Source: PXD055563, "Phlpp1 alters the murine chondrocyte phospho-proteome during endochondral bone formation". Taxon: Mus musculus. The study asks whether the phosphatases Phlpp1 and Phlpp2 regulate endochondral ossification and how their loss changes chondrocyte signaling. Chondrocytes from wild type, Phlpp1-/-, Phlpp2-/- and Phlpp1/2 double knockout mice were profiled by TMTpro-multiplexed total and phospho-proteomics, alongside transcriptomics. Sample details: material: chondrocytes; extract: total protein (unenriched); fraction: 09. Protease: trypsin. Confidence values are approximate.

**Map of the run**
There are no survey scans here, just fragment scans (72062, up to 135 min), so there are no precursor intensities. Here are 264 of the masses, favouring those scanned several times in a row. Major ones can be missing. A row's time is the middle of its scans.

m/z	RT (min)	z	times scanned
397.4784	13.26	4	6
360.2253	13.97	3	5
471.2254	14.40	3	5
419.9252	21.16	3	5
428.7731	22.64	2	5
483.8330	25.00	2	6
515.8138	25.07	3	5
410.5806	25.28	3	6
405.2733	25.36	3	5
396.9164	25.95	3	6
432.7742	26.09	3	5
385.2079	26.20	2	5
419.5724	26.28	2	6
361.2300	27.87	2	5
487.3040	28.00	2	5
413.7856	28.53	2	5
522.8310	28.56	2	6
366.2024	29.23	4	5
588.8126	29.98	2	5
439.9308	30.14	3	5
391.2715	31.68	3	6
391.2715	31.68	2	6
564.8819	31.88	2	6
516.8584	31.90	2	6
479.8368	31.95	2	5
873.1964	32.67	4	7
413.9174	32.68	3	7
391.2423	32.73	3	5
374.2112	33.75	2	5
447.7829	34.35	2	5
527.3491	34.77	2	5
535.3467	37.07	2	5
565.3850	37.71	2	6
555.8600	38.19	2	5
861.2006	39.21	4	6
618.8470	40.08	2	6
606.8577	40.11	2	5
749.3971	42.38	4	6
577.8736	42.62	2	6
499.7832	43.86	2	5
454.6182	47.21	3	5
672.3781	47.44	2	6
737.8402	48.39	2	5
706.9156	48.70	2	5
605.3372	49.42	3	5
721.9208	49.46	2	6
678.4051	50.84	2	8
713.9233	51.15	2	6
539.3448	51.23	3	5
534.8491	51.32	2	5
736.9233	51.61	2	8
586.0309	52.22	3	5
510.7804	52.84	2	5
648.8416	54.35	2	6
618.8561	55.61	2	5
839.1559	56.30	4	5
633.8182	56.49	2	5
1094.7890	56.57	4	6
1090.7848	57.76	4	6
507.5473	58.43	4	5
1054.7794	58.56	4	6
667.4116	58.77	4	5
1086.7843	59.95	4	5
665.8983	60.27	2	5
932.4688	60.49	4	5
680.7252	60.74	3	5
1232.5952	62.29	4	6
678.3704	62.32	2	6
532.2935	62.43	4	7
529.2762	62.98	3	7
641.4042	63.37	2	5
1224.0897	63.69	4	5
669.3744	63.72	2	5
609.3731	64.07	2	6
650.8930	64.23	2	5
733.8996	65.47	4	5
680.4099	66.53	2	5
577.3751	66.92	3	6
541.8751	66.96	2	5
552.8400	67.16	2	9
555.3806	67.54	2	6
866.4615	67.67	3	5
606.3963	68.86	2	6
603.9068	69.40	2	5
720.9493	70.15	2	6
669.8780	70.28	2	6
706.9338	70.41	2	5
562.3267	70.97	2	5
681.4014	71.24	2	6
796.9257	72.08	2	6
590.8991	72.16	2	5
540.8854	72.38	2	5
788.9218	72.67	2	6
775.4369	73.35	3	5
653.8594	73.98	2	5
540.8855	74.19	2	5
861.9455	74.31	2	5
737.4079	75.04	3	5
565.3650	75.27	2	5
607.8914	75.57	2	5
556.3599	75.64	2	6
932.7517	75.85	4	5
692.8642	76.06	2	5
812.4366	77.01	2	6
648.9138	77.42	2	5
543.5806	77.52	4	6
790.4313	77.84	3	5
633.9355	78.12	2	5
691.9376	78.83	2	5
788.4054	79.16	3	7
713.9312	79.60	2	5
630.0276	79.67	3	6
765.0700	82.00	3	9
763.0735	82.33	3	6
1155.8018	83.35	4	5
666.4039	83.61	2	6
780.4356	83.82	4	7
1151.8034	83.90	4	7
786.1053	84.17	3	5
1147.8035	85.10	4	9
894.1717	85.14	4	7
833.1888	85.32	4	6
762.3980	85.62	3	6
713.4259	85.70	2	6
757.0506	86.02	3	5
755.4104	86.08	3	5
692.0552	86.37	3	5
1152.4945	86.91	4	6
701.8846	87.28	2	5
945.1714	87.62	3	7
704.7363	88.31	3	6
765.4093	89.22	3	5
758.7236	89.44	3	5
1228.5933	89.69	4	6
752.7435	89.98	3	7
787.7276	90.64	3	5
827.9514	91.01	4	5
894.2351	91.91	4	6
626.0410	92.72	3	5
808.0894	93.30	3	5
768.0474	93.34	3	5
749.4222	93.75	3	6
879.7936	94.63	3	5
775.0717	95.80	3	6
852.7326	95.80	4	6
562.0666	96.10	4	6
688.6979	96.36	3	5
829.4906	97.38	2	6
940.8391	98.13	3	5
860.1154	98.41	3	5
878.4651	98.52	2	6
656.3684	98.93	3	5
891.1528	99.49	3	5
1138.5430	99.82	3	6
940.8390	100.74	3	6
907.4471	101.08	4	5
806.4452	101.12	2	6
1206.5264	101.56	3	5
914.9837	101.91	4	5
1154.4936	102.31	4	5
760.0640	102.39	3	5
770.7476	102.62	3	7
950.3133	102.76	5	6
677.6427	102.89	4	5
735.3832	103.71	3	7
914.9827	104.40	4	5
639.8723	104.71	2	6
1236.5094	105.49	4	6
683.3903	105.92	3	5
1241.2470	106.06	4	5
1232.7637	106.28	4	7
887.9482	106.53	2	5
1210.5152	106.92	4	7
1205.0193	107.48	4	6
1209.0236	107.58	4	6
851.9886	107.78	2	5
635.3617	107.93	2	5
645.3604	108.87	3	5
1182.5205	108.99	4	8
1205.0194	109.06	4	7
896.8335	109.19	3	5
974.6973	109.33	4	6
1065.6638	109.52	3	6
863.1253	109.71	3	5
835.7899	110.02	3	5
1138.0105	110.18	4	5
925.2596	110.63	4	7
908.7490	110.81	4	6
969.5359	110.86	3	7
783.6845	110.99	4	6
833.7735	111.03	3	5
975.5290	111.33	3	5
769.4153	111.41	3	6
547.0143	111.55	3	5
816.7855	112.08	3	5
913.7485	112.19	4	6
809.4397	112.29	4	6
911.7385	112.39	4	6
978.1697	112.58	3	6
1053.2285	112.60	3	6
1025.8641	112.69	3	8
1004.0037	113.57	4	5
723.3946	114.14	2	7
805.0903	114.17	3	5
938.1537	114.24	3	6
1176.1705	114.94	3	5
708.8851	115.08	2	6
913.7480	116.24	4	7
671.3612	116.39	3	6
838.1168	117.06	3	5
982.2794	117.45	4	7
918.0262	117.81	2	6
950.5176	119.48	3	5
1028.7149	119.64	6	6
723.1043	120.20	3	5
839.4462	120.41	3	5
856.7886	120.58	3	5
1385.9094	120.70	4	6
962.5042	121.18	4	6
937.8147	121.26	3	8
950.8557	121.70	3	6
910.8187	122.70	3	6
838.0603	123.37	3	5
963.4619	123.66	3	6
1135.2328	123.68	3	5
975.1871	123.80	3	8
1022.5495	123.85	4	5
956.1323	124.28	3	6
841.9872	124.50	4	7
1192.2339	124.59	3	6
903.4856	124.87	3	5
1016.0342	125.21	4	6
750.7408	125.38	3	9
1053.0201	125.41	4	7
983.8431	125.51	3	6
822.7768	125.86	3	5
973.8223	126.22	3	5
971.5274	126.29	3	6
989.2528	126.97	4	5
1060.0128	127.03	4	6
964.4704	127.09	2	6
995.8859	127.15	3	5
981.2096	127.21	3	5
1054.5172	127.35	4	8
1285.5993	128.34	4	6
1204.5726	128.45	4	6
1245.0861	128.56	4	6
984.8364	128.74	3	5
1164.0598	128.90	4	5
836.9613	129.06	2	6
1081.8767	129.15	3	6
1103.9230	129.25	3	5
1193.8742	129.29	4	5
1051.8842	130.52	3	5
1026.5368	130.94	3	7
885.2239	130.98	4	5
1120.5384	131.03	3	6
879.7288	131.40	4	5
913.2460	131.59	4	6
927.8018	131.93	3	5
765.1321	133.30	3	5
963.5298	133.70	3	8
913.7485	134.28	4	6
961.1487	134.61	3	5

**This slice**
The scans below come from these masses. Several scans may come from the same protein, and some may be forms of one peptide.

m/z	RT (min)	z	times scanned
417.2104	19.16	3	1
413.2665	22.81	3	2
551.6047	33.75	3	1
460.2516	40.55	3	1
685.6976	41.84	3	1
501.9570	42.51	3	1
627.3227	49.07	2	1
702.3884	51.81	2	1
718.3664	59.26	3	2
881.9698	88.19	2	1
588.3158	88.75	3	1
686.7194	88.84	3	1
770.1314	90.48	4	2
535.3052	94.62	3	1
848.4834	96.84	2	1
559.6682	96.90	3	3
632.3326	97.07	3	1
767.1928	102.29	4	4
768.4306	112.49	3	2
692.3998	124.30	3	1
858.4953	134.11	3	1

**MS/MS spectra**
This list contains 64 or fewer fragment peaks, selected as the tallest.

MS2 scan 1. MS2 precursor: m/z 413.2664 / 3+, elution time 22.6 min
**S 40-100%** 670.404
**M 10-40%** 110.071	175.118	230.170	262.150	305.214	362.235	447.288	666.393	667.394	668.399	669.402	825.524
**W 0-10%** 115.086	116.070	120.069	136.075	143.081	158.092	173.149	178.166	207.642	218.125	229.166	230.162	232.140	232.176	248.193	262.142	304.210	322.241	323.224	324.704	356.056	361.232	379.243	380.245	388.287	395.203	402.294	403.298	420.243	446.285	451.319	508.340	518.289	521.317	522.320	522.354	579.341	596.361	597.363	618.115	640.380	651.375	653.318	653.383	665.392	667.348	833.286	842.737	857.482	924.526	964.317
Leading candidate: no reliable match

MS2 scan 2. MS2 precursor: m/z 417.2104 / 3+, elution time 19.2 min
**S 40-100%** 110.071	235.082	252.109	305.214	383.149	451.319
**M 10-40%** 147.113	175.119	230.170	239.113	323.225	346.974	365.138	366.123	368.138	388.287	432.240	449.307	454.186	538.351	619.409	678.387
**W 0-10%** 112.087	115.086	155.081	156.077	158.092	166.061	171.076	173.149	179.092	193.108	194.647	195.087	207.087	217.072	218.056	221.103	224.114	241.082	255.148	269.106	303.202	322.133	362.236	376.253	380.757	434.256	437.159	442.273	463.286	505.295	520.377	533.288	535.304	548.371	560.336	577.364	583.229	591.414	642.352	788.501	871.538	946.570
Leading candidate: NHMAEESK(+304.21)
Est. probability: 99%
Ions assigned: 252.109 b2+, 451.319 y1+, 110.071 H immonium, 383.149 b3+, 305.214 whole tag, 235.082 b2-NH3+, 538.351 y2+, 454.186 b4+, 366.123 b3-NH3+, 365.138 b3-H2O+, 437.159 b4-NH3+, 269.106 internal-HM, 583.229 b5+, 224.114 a2+

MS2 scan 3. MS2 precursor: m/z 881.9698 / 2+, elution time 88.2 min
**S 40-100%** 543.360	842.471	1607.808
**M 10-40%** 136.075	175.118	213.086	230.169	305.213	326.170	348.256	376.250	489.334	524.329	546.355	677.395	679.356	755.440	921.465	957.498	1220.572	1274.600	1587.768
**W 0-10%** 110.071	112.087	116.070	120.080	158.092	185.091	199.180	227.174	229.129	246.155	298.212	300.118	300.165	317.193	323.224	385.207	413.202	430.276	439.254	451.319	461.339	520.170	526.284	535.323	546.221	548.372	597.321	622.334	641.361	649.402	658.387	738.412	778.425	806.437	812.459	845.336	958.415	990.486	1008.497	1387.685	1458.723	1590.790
Leading candidate: (+304.21)-AIGMEDSPDLLAAR
Est. probability: 99%
Ions assigned: 543.360 y5+, 842.471 y8+, 376.250 b1+, 175.118 y1+, 305.213 whole tag, 213.086 internal-PD, 348.256 a1+, 755.440 y7+, 957.498 y9+, 1274.600 y12+, 489.334 b2+, 546.355 b3+, 326.170 internal-PDL, 677.395 b4+, 921.465 b6+, 1220.572 b9+, 300.118 internal-DSP, 1387.685 y13+, 1008.497 b7+, 158.092 y1-NH3+, 641.361 y6-NH3+, 430.276 y4+, 413.202 internal-SPDL, 300.165 y3-NH3+, 229.129 y2-NH3+, 199.180 internal-LL-CO, 461.339 a2+, 246.155 y2+, 738.412 y7-NH3+, 227.174 internal-LL, 185.091 internal-SP, 439.254 internal-PDLL, 806.437 b5+, 317.193 y3+, 298.212 internal-LLA, 112.087 R-NH3 immonium, 649.402 a4+, 990.486 b7-H2O+, 658.387 y6+

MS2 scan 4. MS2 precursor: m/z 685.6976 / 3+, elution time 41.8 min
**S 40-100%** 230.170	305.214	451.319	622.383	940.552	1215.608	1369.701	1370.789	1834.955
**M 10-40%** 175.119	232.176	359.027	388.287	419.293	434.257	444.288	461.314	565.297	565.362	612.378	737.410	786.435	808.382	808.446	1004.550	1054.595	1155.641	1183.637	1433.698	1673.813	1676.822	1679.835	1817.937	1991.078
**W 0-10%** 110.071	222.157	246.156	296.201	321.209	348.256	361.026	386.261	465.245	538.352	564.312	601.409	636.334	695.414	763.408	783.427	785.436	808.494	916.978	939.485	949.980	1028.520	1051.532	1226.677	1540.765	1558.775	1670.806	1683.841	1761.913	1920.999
Leading candidate: (+304.21)-RPAM(+15.99)LDNEADGNK(+304.21)
Est. probability: 99%
Ions assigned: 940.552 b6-CH4SO+, 305.214 whole tag, 451.319 y1+, 1369.701 b10-CH4SO+, 622.383 y3+, 1183.637 b8-CH4SO+, 737.410 y4+, 808.446 y5+, 565.362 y2+, 612.378 b3-NH3+, 1054.595 b7-CH4SO+, 461.314 b1+, 1004.550 b6+, 1433.698 b10+, 1540.765 b12-CH4SO+, 1051.532 y7+, 601.409 a3+

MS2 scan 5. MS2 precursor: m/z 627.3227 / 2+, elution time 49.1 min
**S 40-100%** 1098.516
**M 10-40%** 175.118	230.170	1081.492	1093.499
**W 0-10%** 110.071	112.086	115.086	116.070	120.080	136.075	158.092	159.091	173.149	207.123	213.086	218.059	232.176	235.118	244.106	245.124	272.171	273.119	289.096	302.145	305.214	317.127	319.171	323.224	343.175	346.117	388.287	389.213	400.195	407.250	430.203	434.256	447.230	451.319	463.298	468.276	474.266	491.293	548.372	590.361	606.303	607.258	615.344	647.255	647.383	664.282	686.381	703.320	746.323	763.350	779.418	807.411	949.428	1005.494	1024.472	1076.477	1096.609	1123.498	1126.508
Leading candidate: (+304.21)-WVGC(+57.02)QGSR
Est. probability: 99%
Ions assigned: 175.118 y1+, 305.214 whole tag, 491.293 b1+, 158.092 y1-NH3+, 763.350 y7+, 463.298 a1+, 664.282 y6+, 159.091 W immonium, 590.361 b2+, 746.323 y7-NH3+, 647.383 b3+, 647.255 y6-NH3+, 779.418 a4+, 319.171 y3+, 112.086 R-NH3 immonium, 430.203 y4-NH3+, 317.127 internal-VGC(+57.02), 346.117 internal-GC(+57.02)Q, 447.230 y4+, 807.411 b4+, 245.124 y2-NH3+, 302.145 y3-NH3+, 273.119 internal-QGS, 607.258 y5+

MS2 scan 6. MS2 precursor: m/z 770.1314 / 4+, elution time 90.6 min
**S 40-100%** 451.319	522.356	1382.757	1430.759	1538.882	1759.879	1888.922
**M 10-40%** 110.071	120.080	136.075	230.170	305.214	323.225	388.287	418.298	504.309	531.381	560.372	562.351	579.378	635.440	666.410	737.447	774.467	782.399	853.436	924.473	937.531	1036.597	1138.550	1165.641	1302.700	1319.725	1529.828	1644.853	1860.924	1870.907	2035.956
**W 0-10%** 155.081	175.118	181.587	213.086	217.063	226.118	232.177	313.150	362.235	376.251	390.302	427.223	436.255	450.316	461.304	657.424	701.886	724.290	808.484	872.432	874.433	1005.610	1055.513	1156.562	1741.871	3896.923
Leading candidate: (+304.21)-ILQDYVEHQVDDEM(+15.99)M(+15.99)SAASQK(+304.21)
Est. probability: 99%
Ions assigned: 451.319 y1+, 1888.922 b13+, 1759.879 b12+, 1430.759 b9+, 774.467 b4+, 666.410 y3+, 418.298 b1+, 305.214 whole tag, 737.447 y4+, 1165.641 b7+, 1644.853 b11+, 136.075 Y immonium, 1529.828 b10+, 110.071 H immonium, 531.381 b2+, 937.531 b5+, 1036.597 b6+, 1302.700 b8+, 1860.924 a13+, 579.378 y2+, 1870.907 b13-H2O+, 562.351 y2-NH3+, 2035.956 b14+, 1741.871 b12-H2O+, 808.484 y5+, 390.302 a1+
Apparently also in the isolation window: (+304.21)-AQYDAAMTFGPSQIAK(+304.21)/3 at m/z 769.75, with 504.309 b2+, 522.356 y2+, 635.440 y3+, 782.399 b4+, 853.436 b5+, 924.473 b6+, 1055.513 b7+, 1156.562 b8+

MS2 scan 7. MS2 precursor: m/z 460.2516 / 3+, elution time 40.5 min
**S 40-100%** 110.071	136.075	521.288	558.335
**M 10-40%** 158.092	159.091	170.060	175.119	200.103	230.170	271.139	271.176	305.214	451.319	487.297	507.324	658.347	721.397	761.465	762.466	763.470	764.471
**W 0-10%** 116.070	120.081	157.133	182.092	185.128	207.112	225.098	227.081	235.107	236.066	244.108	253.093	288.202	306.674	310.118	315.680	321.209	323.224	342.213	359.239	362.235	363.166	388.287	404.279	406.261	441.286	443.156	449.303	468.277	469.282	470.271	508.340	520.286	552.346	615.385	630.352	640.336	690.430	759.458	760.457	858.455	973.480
Leading candidate: (+304.21)-TDHYAQALR
Est. probability: 99%
Ions assigned: 521.288 b2+, 110.071 H immonium, 558.335 y5+, 136.075 Y immonium, 721.397 y6+, 175.119 y1+, 658.347 b3+, 305.214 whole tag, 487.297 y4+, 271.139 internal-AQA, 200.103 internal-AQ, 158.092 y1-NH3+, 271.176 y2-NH3+, 406.261 b1+, 470.271 y4-NH3+, 858.455 y7+, 630.352 a3+, 253.093 internal-DH, 342.213 y3-NH3+, 359.239 y3+, 157.133 internal-AL-CO, 363.166 internal-YAQ, 207.112 internal-YA-CO, 225.098 internal-DH-CO, 640.336 b3-H2O+, 185.128 internal-AL, 973.480 y8+, 288.202 y2+, 235.107 internal-YA

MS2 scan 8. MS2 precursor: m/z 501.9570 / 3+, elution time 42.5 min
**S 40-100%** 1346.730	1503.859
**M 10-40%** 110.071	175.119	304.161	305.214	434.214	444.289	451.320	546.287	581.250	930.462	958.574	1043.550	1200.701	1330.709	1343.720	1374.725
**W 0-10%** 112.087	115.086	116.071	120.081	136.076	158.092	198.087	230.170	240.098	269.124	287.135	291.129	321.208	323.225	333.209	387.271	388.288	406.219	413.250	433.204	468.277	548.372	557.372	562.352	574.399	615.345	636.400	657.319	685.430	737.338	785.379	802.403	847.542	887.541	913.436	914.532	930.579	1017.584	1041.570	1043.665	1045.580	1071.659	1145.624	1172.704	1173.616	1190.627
Leading candidate: (+304.21)-RLQQQLEER
Est. probability: 99%
Ions assigned: 1503.859 p+, 175.119 y1+, 304.161 y2+, 958.574 b5+, 1043.550 y8+, 1200.701 b7+, 305.214 whole tag, 930.462 y7+, 546.287 y4+, 802.403 y6+, 930.579 a5+, 158.092 y1-NH3+, 1071.659 b6+, 557.372 b2-NH3+, 433.204 y3+, 913.436 y7-NH3+, 1043.665 a6+, 785.379 y6-NH3+, 685.430 b3-NH3+, 287.135 y2-NH3+, 1172.704 a7+, 657.319 y5-NH3+, 112.087 R-NH3 immonium, 574.399 b2+

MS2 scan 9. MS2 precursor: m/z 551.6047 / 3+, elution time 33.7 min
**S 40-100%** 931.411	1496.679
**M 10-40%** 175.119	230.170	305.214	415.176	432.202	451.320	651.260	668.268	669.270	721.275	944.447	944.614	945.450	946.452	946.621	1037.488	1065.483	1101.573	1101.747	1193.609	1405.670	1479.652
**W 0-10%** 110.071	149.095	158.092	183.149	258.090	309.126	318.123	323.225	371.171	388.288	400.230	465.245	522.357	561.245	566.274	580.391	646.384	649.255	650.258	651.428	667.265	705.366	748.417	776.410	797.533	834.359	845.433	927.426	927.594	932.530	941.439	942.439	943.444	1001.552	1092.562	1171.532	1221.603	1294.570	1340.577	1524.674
Leading candidate: (+304.21)-C(+57.02)TRPIC(+57.02)EPC(+57.02)R
Est. probability: 99%
Ions assigned: 931.411 y7+, 432.202 y3+, 175.119 y1+, 415.176 y3-NH3+, 305.214 whole tag, 721.275 y5+, 1193.609 a7+, 1221.603 b7+, 705.366 b3-NH3+, 318.123 y2-NH3+, 1171.532 y9-NH3+, 465.245 b1+, 834.359 y6+, 932.530 b5+, 158.092 y1-NH3+, 1092.562 b6+, 561.245 y4+

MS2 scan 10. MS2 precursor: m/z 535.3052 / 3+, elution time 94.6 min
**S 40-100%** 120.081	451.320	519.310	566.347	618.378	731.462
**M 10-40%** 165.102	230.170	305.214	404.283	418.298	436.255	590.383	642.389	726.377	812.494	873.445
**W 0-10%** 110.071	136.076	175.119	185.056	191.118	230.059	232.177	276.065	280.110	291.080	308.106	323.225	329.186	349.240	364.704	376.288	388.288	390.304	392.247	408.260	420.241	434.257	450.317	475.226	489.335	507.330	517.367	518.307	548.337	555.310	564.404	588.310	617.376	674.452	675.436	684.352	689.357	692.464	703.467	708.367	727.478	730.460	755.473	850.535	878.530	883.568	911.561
Leading candidate: (+304.21)-VDVIFC(+57.02)DK(+304.21)
Est. probability: 99%
Ions assigned: 618.378 b3+, 519.310 b2+, 120.081 F immonium, 451.320 y1+, 731.462 b4+, 566.347 y2+, 726.377 y3+, 404.283 b1+, 305.214 whole tag, 590.383 a3+, 873.445 y4+, 703.467 a4+, 878.530 b5+, 708.367 y3-H2O+, 376.288 a1+, 276.065 internal-C(+57.02)D, 308.106 internal-FC(+57.02), 548.337 y2-H2O+, 850.535 a5+, 280.110 internal-FC(+57.02)-CO

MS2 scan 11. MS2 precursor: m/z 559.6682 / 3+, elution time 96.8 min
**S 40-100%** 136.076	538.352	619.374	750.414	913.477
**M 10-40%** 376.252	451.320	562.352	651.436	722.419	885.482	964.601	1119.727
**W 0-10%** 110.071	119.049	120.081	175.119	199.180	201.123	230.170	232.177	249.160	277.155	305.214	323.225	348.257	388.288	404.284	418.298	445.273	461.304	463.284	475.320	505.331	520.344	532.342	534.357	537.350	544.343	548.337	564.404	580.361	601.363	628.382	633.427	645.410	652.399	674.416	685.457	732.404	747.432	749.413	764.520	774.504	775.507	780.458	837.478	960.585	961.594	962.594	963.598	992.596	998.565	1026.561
Leading candidate: (+304.21)-ASVGMYLISK(+304.21)
Est. probability: 99%
Ions assigned: 750.414 b5+, 538.352 y2+, 619.374 b4+, 913.477 b6+, 136.076 Y immonium, 651.436 y3+, 451.320 y1+, 722.419 a5+, 885.482 a6+, 562.352 b3+, 376.252 b1+, 463.284 b2+, 1026.561 b7+, 305.214 whole tag, 764.520 y4+, 544.343 b3-H2O+, 249.160 internal-YL-CO, 534.357 a3+, 348.257 a1+, 998.565 a7+, 520.344 y2-H2O+, 445.273 b2-H2O+, 633.427 y3-H2O+, 277.155 internal-YL, 201.123 internal-IS, 601.363 b4-H2O+, 732.404 b5-H2O+

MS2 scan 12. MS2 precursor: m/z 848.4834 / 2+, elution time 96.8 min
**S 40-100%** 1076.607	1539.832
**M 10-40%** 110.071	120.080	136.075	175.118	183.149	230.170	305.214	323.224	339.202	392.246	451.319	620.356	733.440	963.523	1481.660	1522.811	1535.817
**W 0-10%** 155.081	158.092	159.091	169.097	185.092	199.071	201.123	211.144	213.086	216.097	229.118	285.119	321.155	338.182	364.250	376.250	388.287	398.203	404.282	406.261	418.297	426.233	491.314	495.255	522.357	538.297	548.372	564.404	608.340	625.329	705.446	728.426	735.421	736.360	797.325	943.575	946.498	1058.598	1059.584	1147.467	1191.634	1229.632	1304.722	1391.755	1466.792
Leading candidate: (+304.21)-SIDLPIQSSLYR
Est. probability: 99%
Ions assigned: 1076.607 y9+, 620.356 b3+, 305.214 whole tag, 175.118 y1+, 392.246 b1+, 963.523 y8+, 733.440 b4+, 136.075 Y immonium, 339.202 internal-PIQ, 183.149 internal-LP-CO, 943.575 b6+, 1191.634 y10+, 216.097 internal-QS, 1059.584 y9-NH3+, 321.155 y2-NH3+, 364.250 a1+, 211.144 internal-LP, 158.092 y1-NH3+, 1058.598 y9-H2O+, 1304.722 y11+, 625.329 y5+, 338.182 y2+, 538.297 y4+, 946.498 y8-NH3+, 229.118 internal-ID, 426.233 internal-PIQS, 705.446 a4+, 736.360 y6-NH3+, 201.123 internal-SL

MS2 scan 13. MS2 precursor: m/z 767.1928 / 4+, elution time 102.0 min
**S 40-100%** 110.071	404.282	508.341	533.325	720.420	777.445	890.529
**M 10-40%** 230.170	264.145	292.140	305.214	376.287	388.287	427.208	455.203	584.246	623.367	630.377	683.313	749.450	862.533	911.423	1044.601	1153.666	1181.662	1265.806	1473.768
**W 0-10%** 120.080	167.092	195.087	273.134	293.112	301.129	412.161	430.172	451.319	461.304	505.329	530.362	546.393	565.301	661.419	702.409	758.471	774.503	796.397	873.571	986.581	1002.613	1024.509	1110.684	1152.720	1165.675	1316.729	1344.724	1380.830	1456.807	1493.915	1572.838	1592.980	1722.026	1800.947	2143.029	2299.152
Leading candidate: (+304.21)-VEPFLPGHYEVLDLK(+304.21)PN(+0.98)GK(+304.21)
Est. probability: 99%
Ions assigned: 533.325 b2+, 777.445 b4+, 890.529 b5+, 720.420 y4+, 508.341 y2+, 404.282 b1+, 110.071 H immonium, 749.450 a4+, 305.214 whole tag, 584.246 internal-PGHYE, 292.140 internal-PGH, 1044.601 b7+, 862.533 a5+, 623.367 y3+, 1473.768 b10+, 630.377 b3+, 1181.662 b8+, 1153.666 a8+, 1265.806 y6+, 683.313 internal-PGHYEV, 376.287 a1+, 455.203 internal-PGHY, 1152.720 y5+, 774.503 internal-LDLK(+304.21), 1493.915 y8+, 661.419 internal-DLK(+304.21), 1380.830 y7+, 451.319 y1+, 301.129 internal-HY, 546.393 internal-LK(+304.21), 1800.947 b13+, 1722.026 y10+, 1316.729 a9+, 293.112 internal-YE, 412.161 internal-HYE-H2O, 1344.724 b9+, 505.329 a2+, 702.409 y4-H2O+, 167.092 internal-GH-CO, 273.134 internal-HY-CO, 1572.838 b11+, 430.172 internal-HYE, 120.080 F immonium, 530.362 internal-K(+304.21)P, 758.471 internal-DLK(+304.21)P, 195.087 internal-GH, 1592.980 y9+

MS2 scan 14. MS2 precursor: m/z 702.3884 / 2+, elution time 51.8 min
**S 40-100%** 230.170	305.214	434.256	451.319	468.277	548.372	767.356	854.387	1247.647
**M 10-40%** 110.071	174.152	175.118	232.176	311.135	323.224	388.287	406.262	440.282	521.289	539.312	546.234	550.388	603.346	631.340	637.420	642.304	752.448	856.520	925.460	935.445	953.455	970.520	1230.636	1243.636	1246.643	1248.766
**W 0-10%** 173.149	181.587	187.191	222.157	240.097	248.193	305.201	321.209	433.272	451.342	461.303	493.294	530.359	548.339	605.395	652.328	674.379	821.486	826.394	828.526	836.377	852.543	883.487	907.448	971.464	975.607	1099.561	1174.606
Leading candidate: (+304.21)-ESMDSVK(+304.21)
Est. probability: 99%
Ions assigned: 451.319 y1+, 305.214 whole tag, 767.356 b4+, 434.256 b1+, 854.387 b5+, 637.420 y3+, 521.289 b2+, 406.262 a1+, 550.388 y2+, 953.455 b6+, 970.520 y6+, 752.448 y4+, 925.460 a6+, 935.445 b6-H2O+, 652.328 b3+, 826.394 a5+, 493.294 a2+, 836.377 b5-H2O+, 883.487 y5+

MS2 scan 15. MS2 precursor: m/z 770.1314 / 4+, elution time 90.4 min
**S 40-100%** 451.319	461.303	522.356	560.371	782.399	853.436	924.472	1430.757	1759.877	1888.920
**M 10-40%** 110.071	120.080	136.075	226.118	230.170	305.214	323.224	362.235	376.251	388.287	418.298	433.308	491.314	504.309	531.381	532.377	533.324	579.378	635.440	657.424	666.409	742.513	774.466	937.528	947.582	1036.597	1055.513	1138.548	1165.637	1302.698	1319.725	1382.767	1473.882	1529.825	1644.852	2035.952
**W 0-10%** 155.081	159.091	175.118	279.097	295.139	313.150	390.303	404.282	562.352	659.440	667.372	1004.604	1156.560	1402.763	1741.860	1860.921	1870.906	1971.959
The same precursor as scan 6 and at about the same time. Recurring here: that scan's b10+, b11+, b12+, b13+, b14+, y1+, y2+ and y3+.
Leading candidate: (+304.21)-ILQDYVEHQVDDEM(+15.99)M(+15.99)SAASQK(+304.21)
Est. probability: 99%
Ions assigned: 451.319 y1+, 1888.920 b13+, 1759.877 b12+, 1430.757 b9+, 774.466 b4+, 305.214 whole tag, 666.409 y3+, 1165.637 b7+, 418.298 b1+, 1644.852 b11+, 136.075 Y immonium, 1529.825 b10+, 433.308 y1-H2O+, 110.071 H immonium, 1302.698 b8+, 1036.597 b6+, 937.528 b5+, 2035.952 b14+, 579.378 y2+, 531.381 b2+, 562.352 y2-NH3+, 1860.921 a13+, 1870.906 b13-H2O+, 390.303 a1+, 1971.959 b14-CH4SO+, 1402.763 a9+, 1741.860 b12-H2O+, 659.440 b3+
Apparently also in the isolation window: (+304.21)-AQYDAAMTFGPSQIAK(+304.21)/3 at m/z 769.75, with 504.309 b2+, 522.356 y2+, 635.440 y3+, 667.372 b3+, 782.399 b4+, 853.436 b5+, 924.472 b6+, 947.582 y6+, 1004.604 y7+, 1055.513 b7+, 1156.560 b8+

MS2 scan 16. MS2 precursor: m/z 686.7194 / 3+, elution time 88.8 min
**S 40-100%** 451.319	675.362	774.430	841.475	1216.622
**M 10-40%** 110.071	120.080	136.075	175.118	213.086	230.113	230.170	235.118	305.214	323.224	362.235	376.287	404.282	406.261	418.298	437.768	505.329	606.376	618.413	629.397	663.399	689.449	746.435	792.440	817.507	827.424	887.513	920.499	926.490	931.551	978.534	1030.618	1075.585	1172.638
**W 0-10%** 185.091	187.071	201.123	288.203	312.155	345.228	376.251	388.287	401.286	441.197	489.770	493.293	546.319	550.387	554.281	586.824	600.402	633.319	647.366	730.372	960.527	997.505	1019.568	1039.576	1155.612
Leading candidate: (+304.21)-TSLGEQVIVPPSELER
Est. probability: 99%
Ions assigned: 774.430 b5-H2O+, 827.424 y7+, 305.214 whole tag, 175.118 y1+, 920.499 b6+, 663.399 b4+, 606.376 b3+, 792.440 b5+, 926.490 y8+, 406.261 b1+, 1039.576 y9+, 1019.568 b7+, 493.293 b2+, 633.319 y5+, 730.372 y6+

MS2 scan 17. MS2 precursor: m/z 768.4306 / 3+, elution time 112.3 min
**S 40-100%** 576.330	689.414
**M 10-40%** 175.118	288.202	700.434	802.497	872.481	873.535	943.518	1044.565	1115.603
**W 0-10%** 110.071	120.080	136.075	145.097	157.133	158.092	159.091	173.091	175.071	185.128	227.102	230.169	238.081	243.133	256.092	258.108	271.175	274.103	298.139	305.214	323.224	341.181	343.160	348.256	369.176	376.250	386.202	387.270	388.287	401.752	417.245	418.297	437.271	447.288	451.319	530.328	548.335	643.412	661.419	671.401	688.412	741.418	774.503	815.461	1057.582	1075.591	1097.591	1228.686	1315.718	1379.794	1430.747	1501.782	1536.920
Leading candidate: (+304.21)-AAELIAN(+0.98)SLATAGDGLIELR
Est. probability: 99%
Ions assigned: 689.414 b4+, 576.330 b3+, 700.434 y6+, 802.497 b5+, 1044.565 y10+, 872.481 y8+, 1115.603 y11+, 943.518 y9+, 288.202 y2+, 873.535 b6+, 175.118 y1+, 1228.686 y12+, 1057.582 b8-H2O+, 447.288 b2+, 376.250 b1+, 661.419 a4+, 305.214 whole tag, 530.328 y4+, 1430.747 y14+, 548.335 a3+, 1315.718 y13+, 1097.591 y11-H2O+, 815.461 y7+, 1501.782 y15+, 256.092 internal-AN(+0.98)S-H2O, 417.245 y3+, 1075.591 b8+, 158.092 y1-NH3+, 157.133 internal-IA-CO, 185.128 internal-IA, 271.175 y2-NH3+, 243.133 internal-EL, 348.256 a1+, 173.091 internal-AT, 774.503 a5+, 671.401 b4-H2O+, 643.412 y5+, 274.103 internal-AN(+0.98)S, 145.097 internal-AT-CO, 343.160 internal-GDGL

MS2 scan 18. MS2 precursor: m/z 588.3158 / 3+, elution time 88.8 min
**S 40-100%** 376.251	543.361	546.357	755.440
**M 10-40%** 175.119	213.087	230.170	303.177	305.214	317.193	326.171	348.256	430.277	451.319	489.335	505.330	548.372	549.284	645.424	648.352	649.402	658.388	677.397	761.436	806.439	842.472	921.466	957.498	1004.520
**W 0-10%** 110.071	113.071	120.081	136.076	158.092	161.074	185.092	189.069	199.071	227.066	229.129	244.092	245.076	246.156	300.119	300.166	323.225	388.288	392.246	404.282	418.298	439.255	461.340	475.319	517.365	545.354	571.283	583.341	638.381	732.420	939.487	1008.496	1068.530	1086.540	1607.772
The same neutral mass as scan 3, at another charge. Recurring here: scan 3's y2+, y3+, y4+, y5+, y6+, y7+, y8+ and y9+.
Leading candidate: (+304.21)-AIGMEDSPDLLAAR
Est. probability: 99%
Ions assigned: 546.357 b3+, 755.440 y7+, 543.361 y5+, 376.251 b1+, 658.388 y6+, 489.335 b2+, 677.397 b4+, 842.472 y8+, 175.119 y1+, 430.277 y4+, 213.087 internal-PD, 957.498 y9+, 317.193 y3+, 305.214 whole tag, 921.466 b6+, 326.171 internal-PDL, 348.256 a1+, 649.402 a4+, 806.439 b5+, 227.066 internal-ED-H2O, 1086.540 y10+, 158.092 y1-NH3+, 461.340 a2+, 1068.530 y10-H2O+, 185.092 internal-SP, 1008.496 b7+, 246.156 y2+, 229.129 y2-NH3+, 939.487 y9-H2O+, 245.076 internal-ED, 300.166 y3-NH3+, 161.074 internal-GM-CO, 300.119 internal-DSP, 439.255 internal-PDLL, 189.069 internal-GM

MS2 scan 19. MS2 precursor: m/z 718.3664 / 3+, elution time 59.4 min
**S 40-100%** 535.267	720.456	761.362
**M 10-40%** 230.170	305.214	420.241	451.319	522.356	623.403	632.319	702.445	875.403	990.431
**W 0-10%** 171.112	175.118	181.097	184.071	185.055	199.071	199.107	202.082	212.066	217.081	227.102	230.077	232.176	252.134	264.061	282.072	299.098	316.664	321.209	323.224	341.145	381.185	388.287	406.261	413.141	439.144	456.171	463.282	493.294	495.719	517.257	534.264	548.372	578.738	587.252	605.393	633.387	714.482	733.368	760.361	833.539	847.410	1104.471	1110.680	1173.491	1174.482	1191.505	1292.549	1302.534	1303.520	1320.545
Leading candidate: (+304.21)-DDPENDNSELPTAK(+304.21)
Est. probability: 99%
Ions assigned: 535.267 b2+, 720.456 y4+, 761.362 b4+, 522.356 y2+, 451.319 y1+, 623.403 y3+, 702.445 y4-H2O+, 990.431 b6+, 875.403 b5+, 305.214 whole tag, 420.241 b1+, 632.319 b3+, 1191.505 b8+, 733.368 a4+, 1320.545 b9+, 171.112 internal-PT-CO, 605.393 y3-H2O+, 1104.471 b7+, 230.077 internal-ND, 181.097 internal-PT-H2O, 199.107 internal-PT, 202.082 internal-NS, 1174.482 b8-NH3+, 833.539 y5+, 1173.491 b8-H2O+, 199.071 internal-SE-H2O, 227.102 internal-PE, 517.257 b2-H2O+, 184.071 internal-NS-H2O, 217.081 internal-SE, 1292.549 a9+, 456.171 internal-DPEN, 1303.520 b9-NH3+, 1302.534 b9-H2O+, 341.145 internal-PEN, 847.410 a5+

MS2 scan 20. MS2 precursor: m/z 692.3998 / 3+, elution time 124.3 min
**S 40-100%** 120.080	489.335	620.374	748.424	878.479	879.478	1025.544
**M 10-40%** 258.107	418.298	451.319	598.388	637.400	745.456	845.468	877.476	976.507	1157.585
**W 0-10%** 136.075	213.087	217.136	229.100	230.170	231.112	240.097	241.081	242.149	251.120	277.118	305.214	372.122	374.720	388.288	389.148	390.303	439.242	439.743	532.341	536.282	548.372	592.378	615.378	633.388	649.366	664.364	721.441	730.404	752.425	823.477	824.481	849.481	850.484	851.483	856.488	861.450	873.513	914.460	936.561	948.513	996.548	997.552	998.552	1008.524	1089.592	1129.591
Leading candidate: (+304.21)-LNTDPMLLQFFK(+304.21)
Est. probability: 99%
Ions assigned: 120.080 F immonium, 418.298 b1+, 976.507 b6+, 845.468 b5+, 451.319 y1+, 598.388 y2+, 745.456 y3+, 1089.592 b7+, 305.214 whole tag, 390.303 a1+, 873.513 y4+, 948.513 a6+, 856.488 y4-NH3+, 532.341 b2+, 730.404 b4-H2O+, 633.388 b3+, 615.378 b3-H2O+, 536.282 internal-LQFF

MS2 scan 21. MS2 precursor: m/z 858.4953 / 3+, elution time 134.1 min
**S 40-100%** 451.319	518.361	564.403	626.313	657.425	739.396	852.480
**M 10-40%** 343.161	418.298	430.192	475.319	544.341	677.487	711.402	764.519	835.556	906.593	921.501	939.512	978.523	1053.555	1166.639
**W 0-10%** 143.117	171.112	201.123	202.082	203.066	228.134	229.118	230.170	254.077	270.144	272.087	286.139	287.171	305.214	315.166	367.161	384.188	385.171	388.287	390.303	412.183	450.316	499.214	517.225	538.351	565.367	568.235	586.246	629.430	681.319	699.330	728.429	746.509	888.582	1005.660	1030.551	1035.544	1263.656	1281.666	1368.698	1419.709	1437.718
Leading candidate: (+304.21)-IGC(+47.98)LLSGGLDSSLVAASLLK(+304.21)
Est. probability: 90%
Ions assigned: 739.396 b4+, 564.403 y2+, 451.319 y1+, 626.313 b3+, 852.480 b5+, 418.298 b1+, 1053.555 b8+, 764.519 y4+, 475.319 b2+, 711.402 a4+, 921.501 b6-H2O+, 677.487 y3+, 978.523 b7-H2O+, 906.593 y6+, 835.556 y5+, 939.512 b6+, 343.161 internal-GGLD, 1166.639 b9+, 305.214 whole tag, 1035.544 b8-H2O+, 1263.656 b10-H2O+, 390.303 a1+, 1005.660 y7+, 315.166 internal-LSGG, 286.139 internal-GLD, 1281.666 b10+, 202.082 internal-SGG, 171.112 internal-GL, 1368.698 b11+, 229.118 internal-LD, 143.117 internal-GL-CO, 228.134 internal-GGL, 201.123 internal-LS, 1437.718 b12-H2O+, 203.066 internal-DS, 888.582 y6-H2O+, 746.509 y4-H2O+

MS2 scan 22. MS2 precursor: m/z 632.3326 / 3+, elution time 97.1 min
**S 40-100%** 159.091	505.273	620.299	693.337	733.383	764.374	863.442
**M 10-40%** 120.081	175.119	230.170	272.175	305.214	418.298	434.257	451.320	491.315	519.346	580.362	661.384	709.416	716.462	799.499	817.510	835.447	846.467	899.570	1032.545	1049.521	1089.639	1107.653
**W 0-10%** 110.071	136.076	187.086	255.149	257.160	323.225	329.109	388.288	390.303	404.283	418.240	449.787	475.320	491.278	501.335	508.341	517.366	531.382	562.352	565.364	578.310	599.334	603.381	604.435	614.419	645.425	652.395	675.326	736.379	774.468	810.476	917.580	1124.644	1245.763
Leading candidate: (+304.21)-EGSDAVWLLDSGSVR
Est. probability: 99%
Ions assigned: 764.374 b5+, 863.442 b6+, 693.337 b4+, 159.091 W immonium, 733.383 y7+, 505.273 y5+, 620.299 y6+, 846.467 y8+, 1032.545 y9+, 1049.521 b7+, 175.119 y1+, 835.447 a6+, 305.214 whole tag, 434.257 b1+, 418.240 y4+, 736.379 a5+, 491.278 b2+, 257.160 y2-NH3+, 578.310 b3+, 675.326 b4-H2O+

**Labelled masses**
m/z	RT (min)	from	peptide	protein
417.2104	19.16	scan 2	NHMAEESK(+304.21)	Trip10
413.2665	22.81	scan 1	unlabelled	-
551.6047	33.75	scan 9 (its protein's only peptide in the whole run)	(+304.21)-C(+57.02)TRPIC(+57.02)EPC(+57.02)R	Krtap2-20 (or a close relative), a contaminant (rests on one peptide)
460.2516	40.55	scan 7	(+304.21)-TDHYAQALR	Prmt7
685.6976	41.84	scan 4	(+304.21)-RPAM(+15.99)LDNEADGNK(+304.21)	Usp7
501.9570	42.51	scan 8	(+304.21)-RLQQQLEER	Trip10
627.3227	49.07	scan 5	(+304.21)-WVGC(+57.02)QGSR	Qsox2
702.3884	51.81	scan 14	(+304.21)-ESMDSVK(+304.21)	Qsox2
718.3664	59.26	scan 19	(+304.21)-DDPENDNSELPTAK(+304.21)	Usp7
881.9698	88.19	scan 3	(+304.21)-AIGMEDSPDLLAAR	Asns
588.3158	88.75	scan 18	(+304.21)-AIGMEDSPDLLAAR	Asns
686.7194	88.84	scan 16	(+304.21)-TSLGEQVIVPPSELER	Prmt7
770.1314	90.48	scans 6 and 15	(+304.21)-ILQDYVEHQVDDEM(+15.99)M(+15.99)SAASQK(+304.21)	Asns
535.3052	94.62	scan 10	(+304.21)-VDVIFC(+57.02)DK(+304.21)	Usp7
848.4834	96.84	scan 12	(+304.21)-SIDLPIQSSLYR	Hspa4l
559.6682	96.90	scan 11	(+304.21)-ASVGMYLISK(+304.21)	Asns
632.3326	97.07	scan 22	(+304.21)-EGSDAVWLLDSGSVR	Qsox2
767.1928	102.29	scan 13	(+304.21)-VEPFLPGHYEVLDLK(+304.21)PN(+0.98)GK(+304.21)	Asns
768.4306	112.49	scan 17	(+304.21)-AAELIAN(+0.98)SLATAGDGLIELR	Phb1
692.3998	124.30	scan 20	(+304.21)-LNTDPMLLQFFK(+304.21)	Usp7
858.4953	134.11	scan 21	(+304.21)-IGC(+47.98)LLSGGLDSSLVAASLLK(+304.21)	Asns

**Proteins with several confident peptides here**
- Scans 2 and 8: 2 peptides of Cdc42-interacting protein 4 (Trip10, Q8CJ53). These scans cover residues 180-187 and 402-410 of its 603 residues.
- Scans 3, 6, 11, 13, 15, 18 and 21: 5 peptides of Asparagine synthetase [glutamine-hydrolyzing] (Asns, Q61024). These scans cover residues 177-195, 253-272, 287-300, 341-350 and 484-504 of its 561 residues.
- Scans 4, 10, 19 and 20: 4 peptides of Ubiquitin carboxyl-terminal hydrolase 7 (Usp7, Q6A4J8). These scans cover residues 635-647, 772-785, 795-802 and 831-842 of its 1103 residues.
- Scans 5, 14 and 22: 3 peptides of Sulfhydryl oxidase 2 (Qsox2, Q3TMX7). These scans cover residues 52-66, 409-416 and 483-489 of its 692 residues.
- Scans 7 and 16: 2 peptides of Protein arginine N-methyltransferase 7 (Prmt7, Q922X9). These scans cover residues 203-218 and 388-396 of its 692 residues.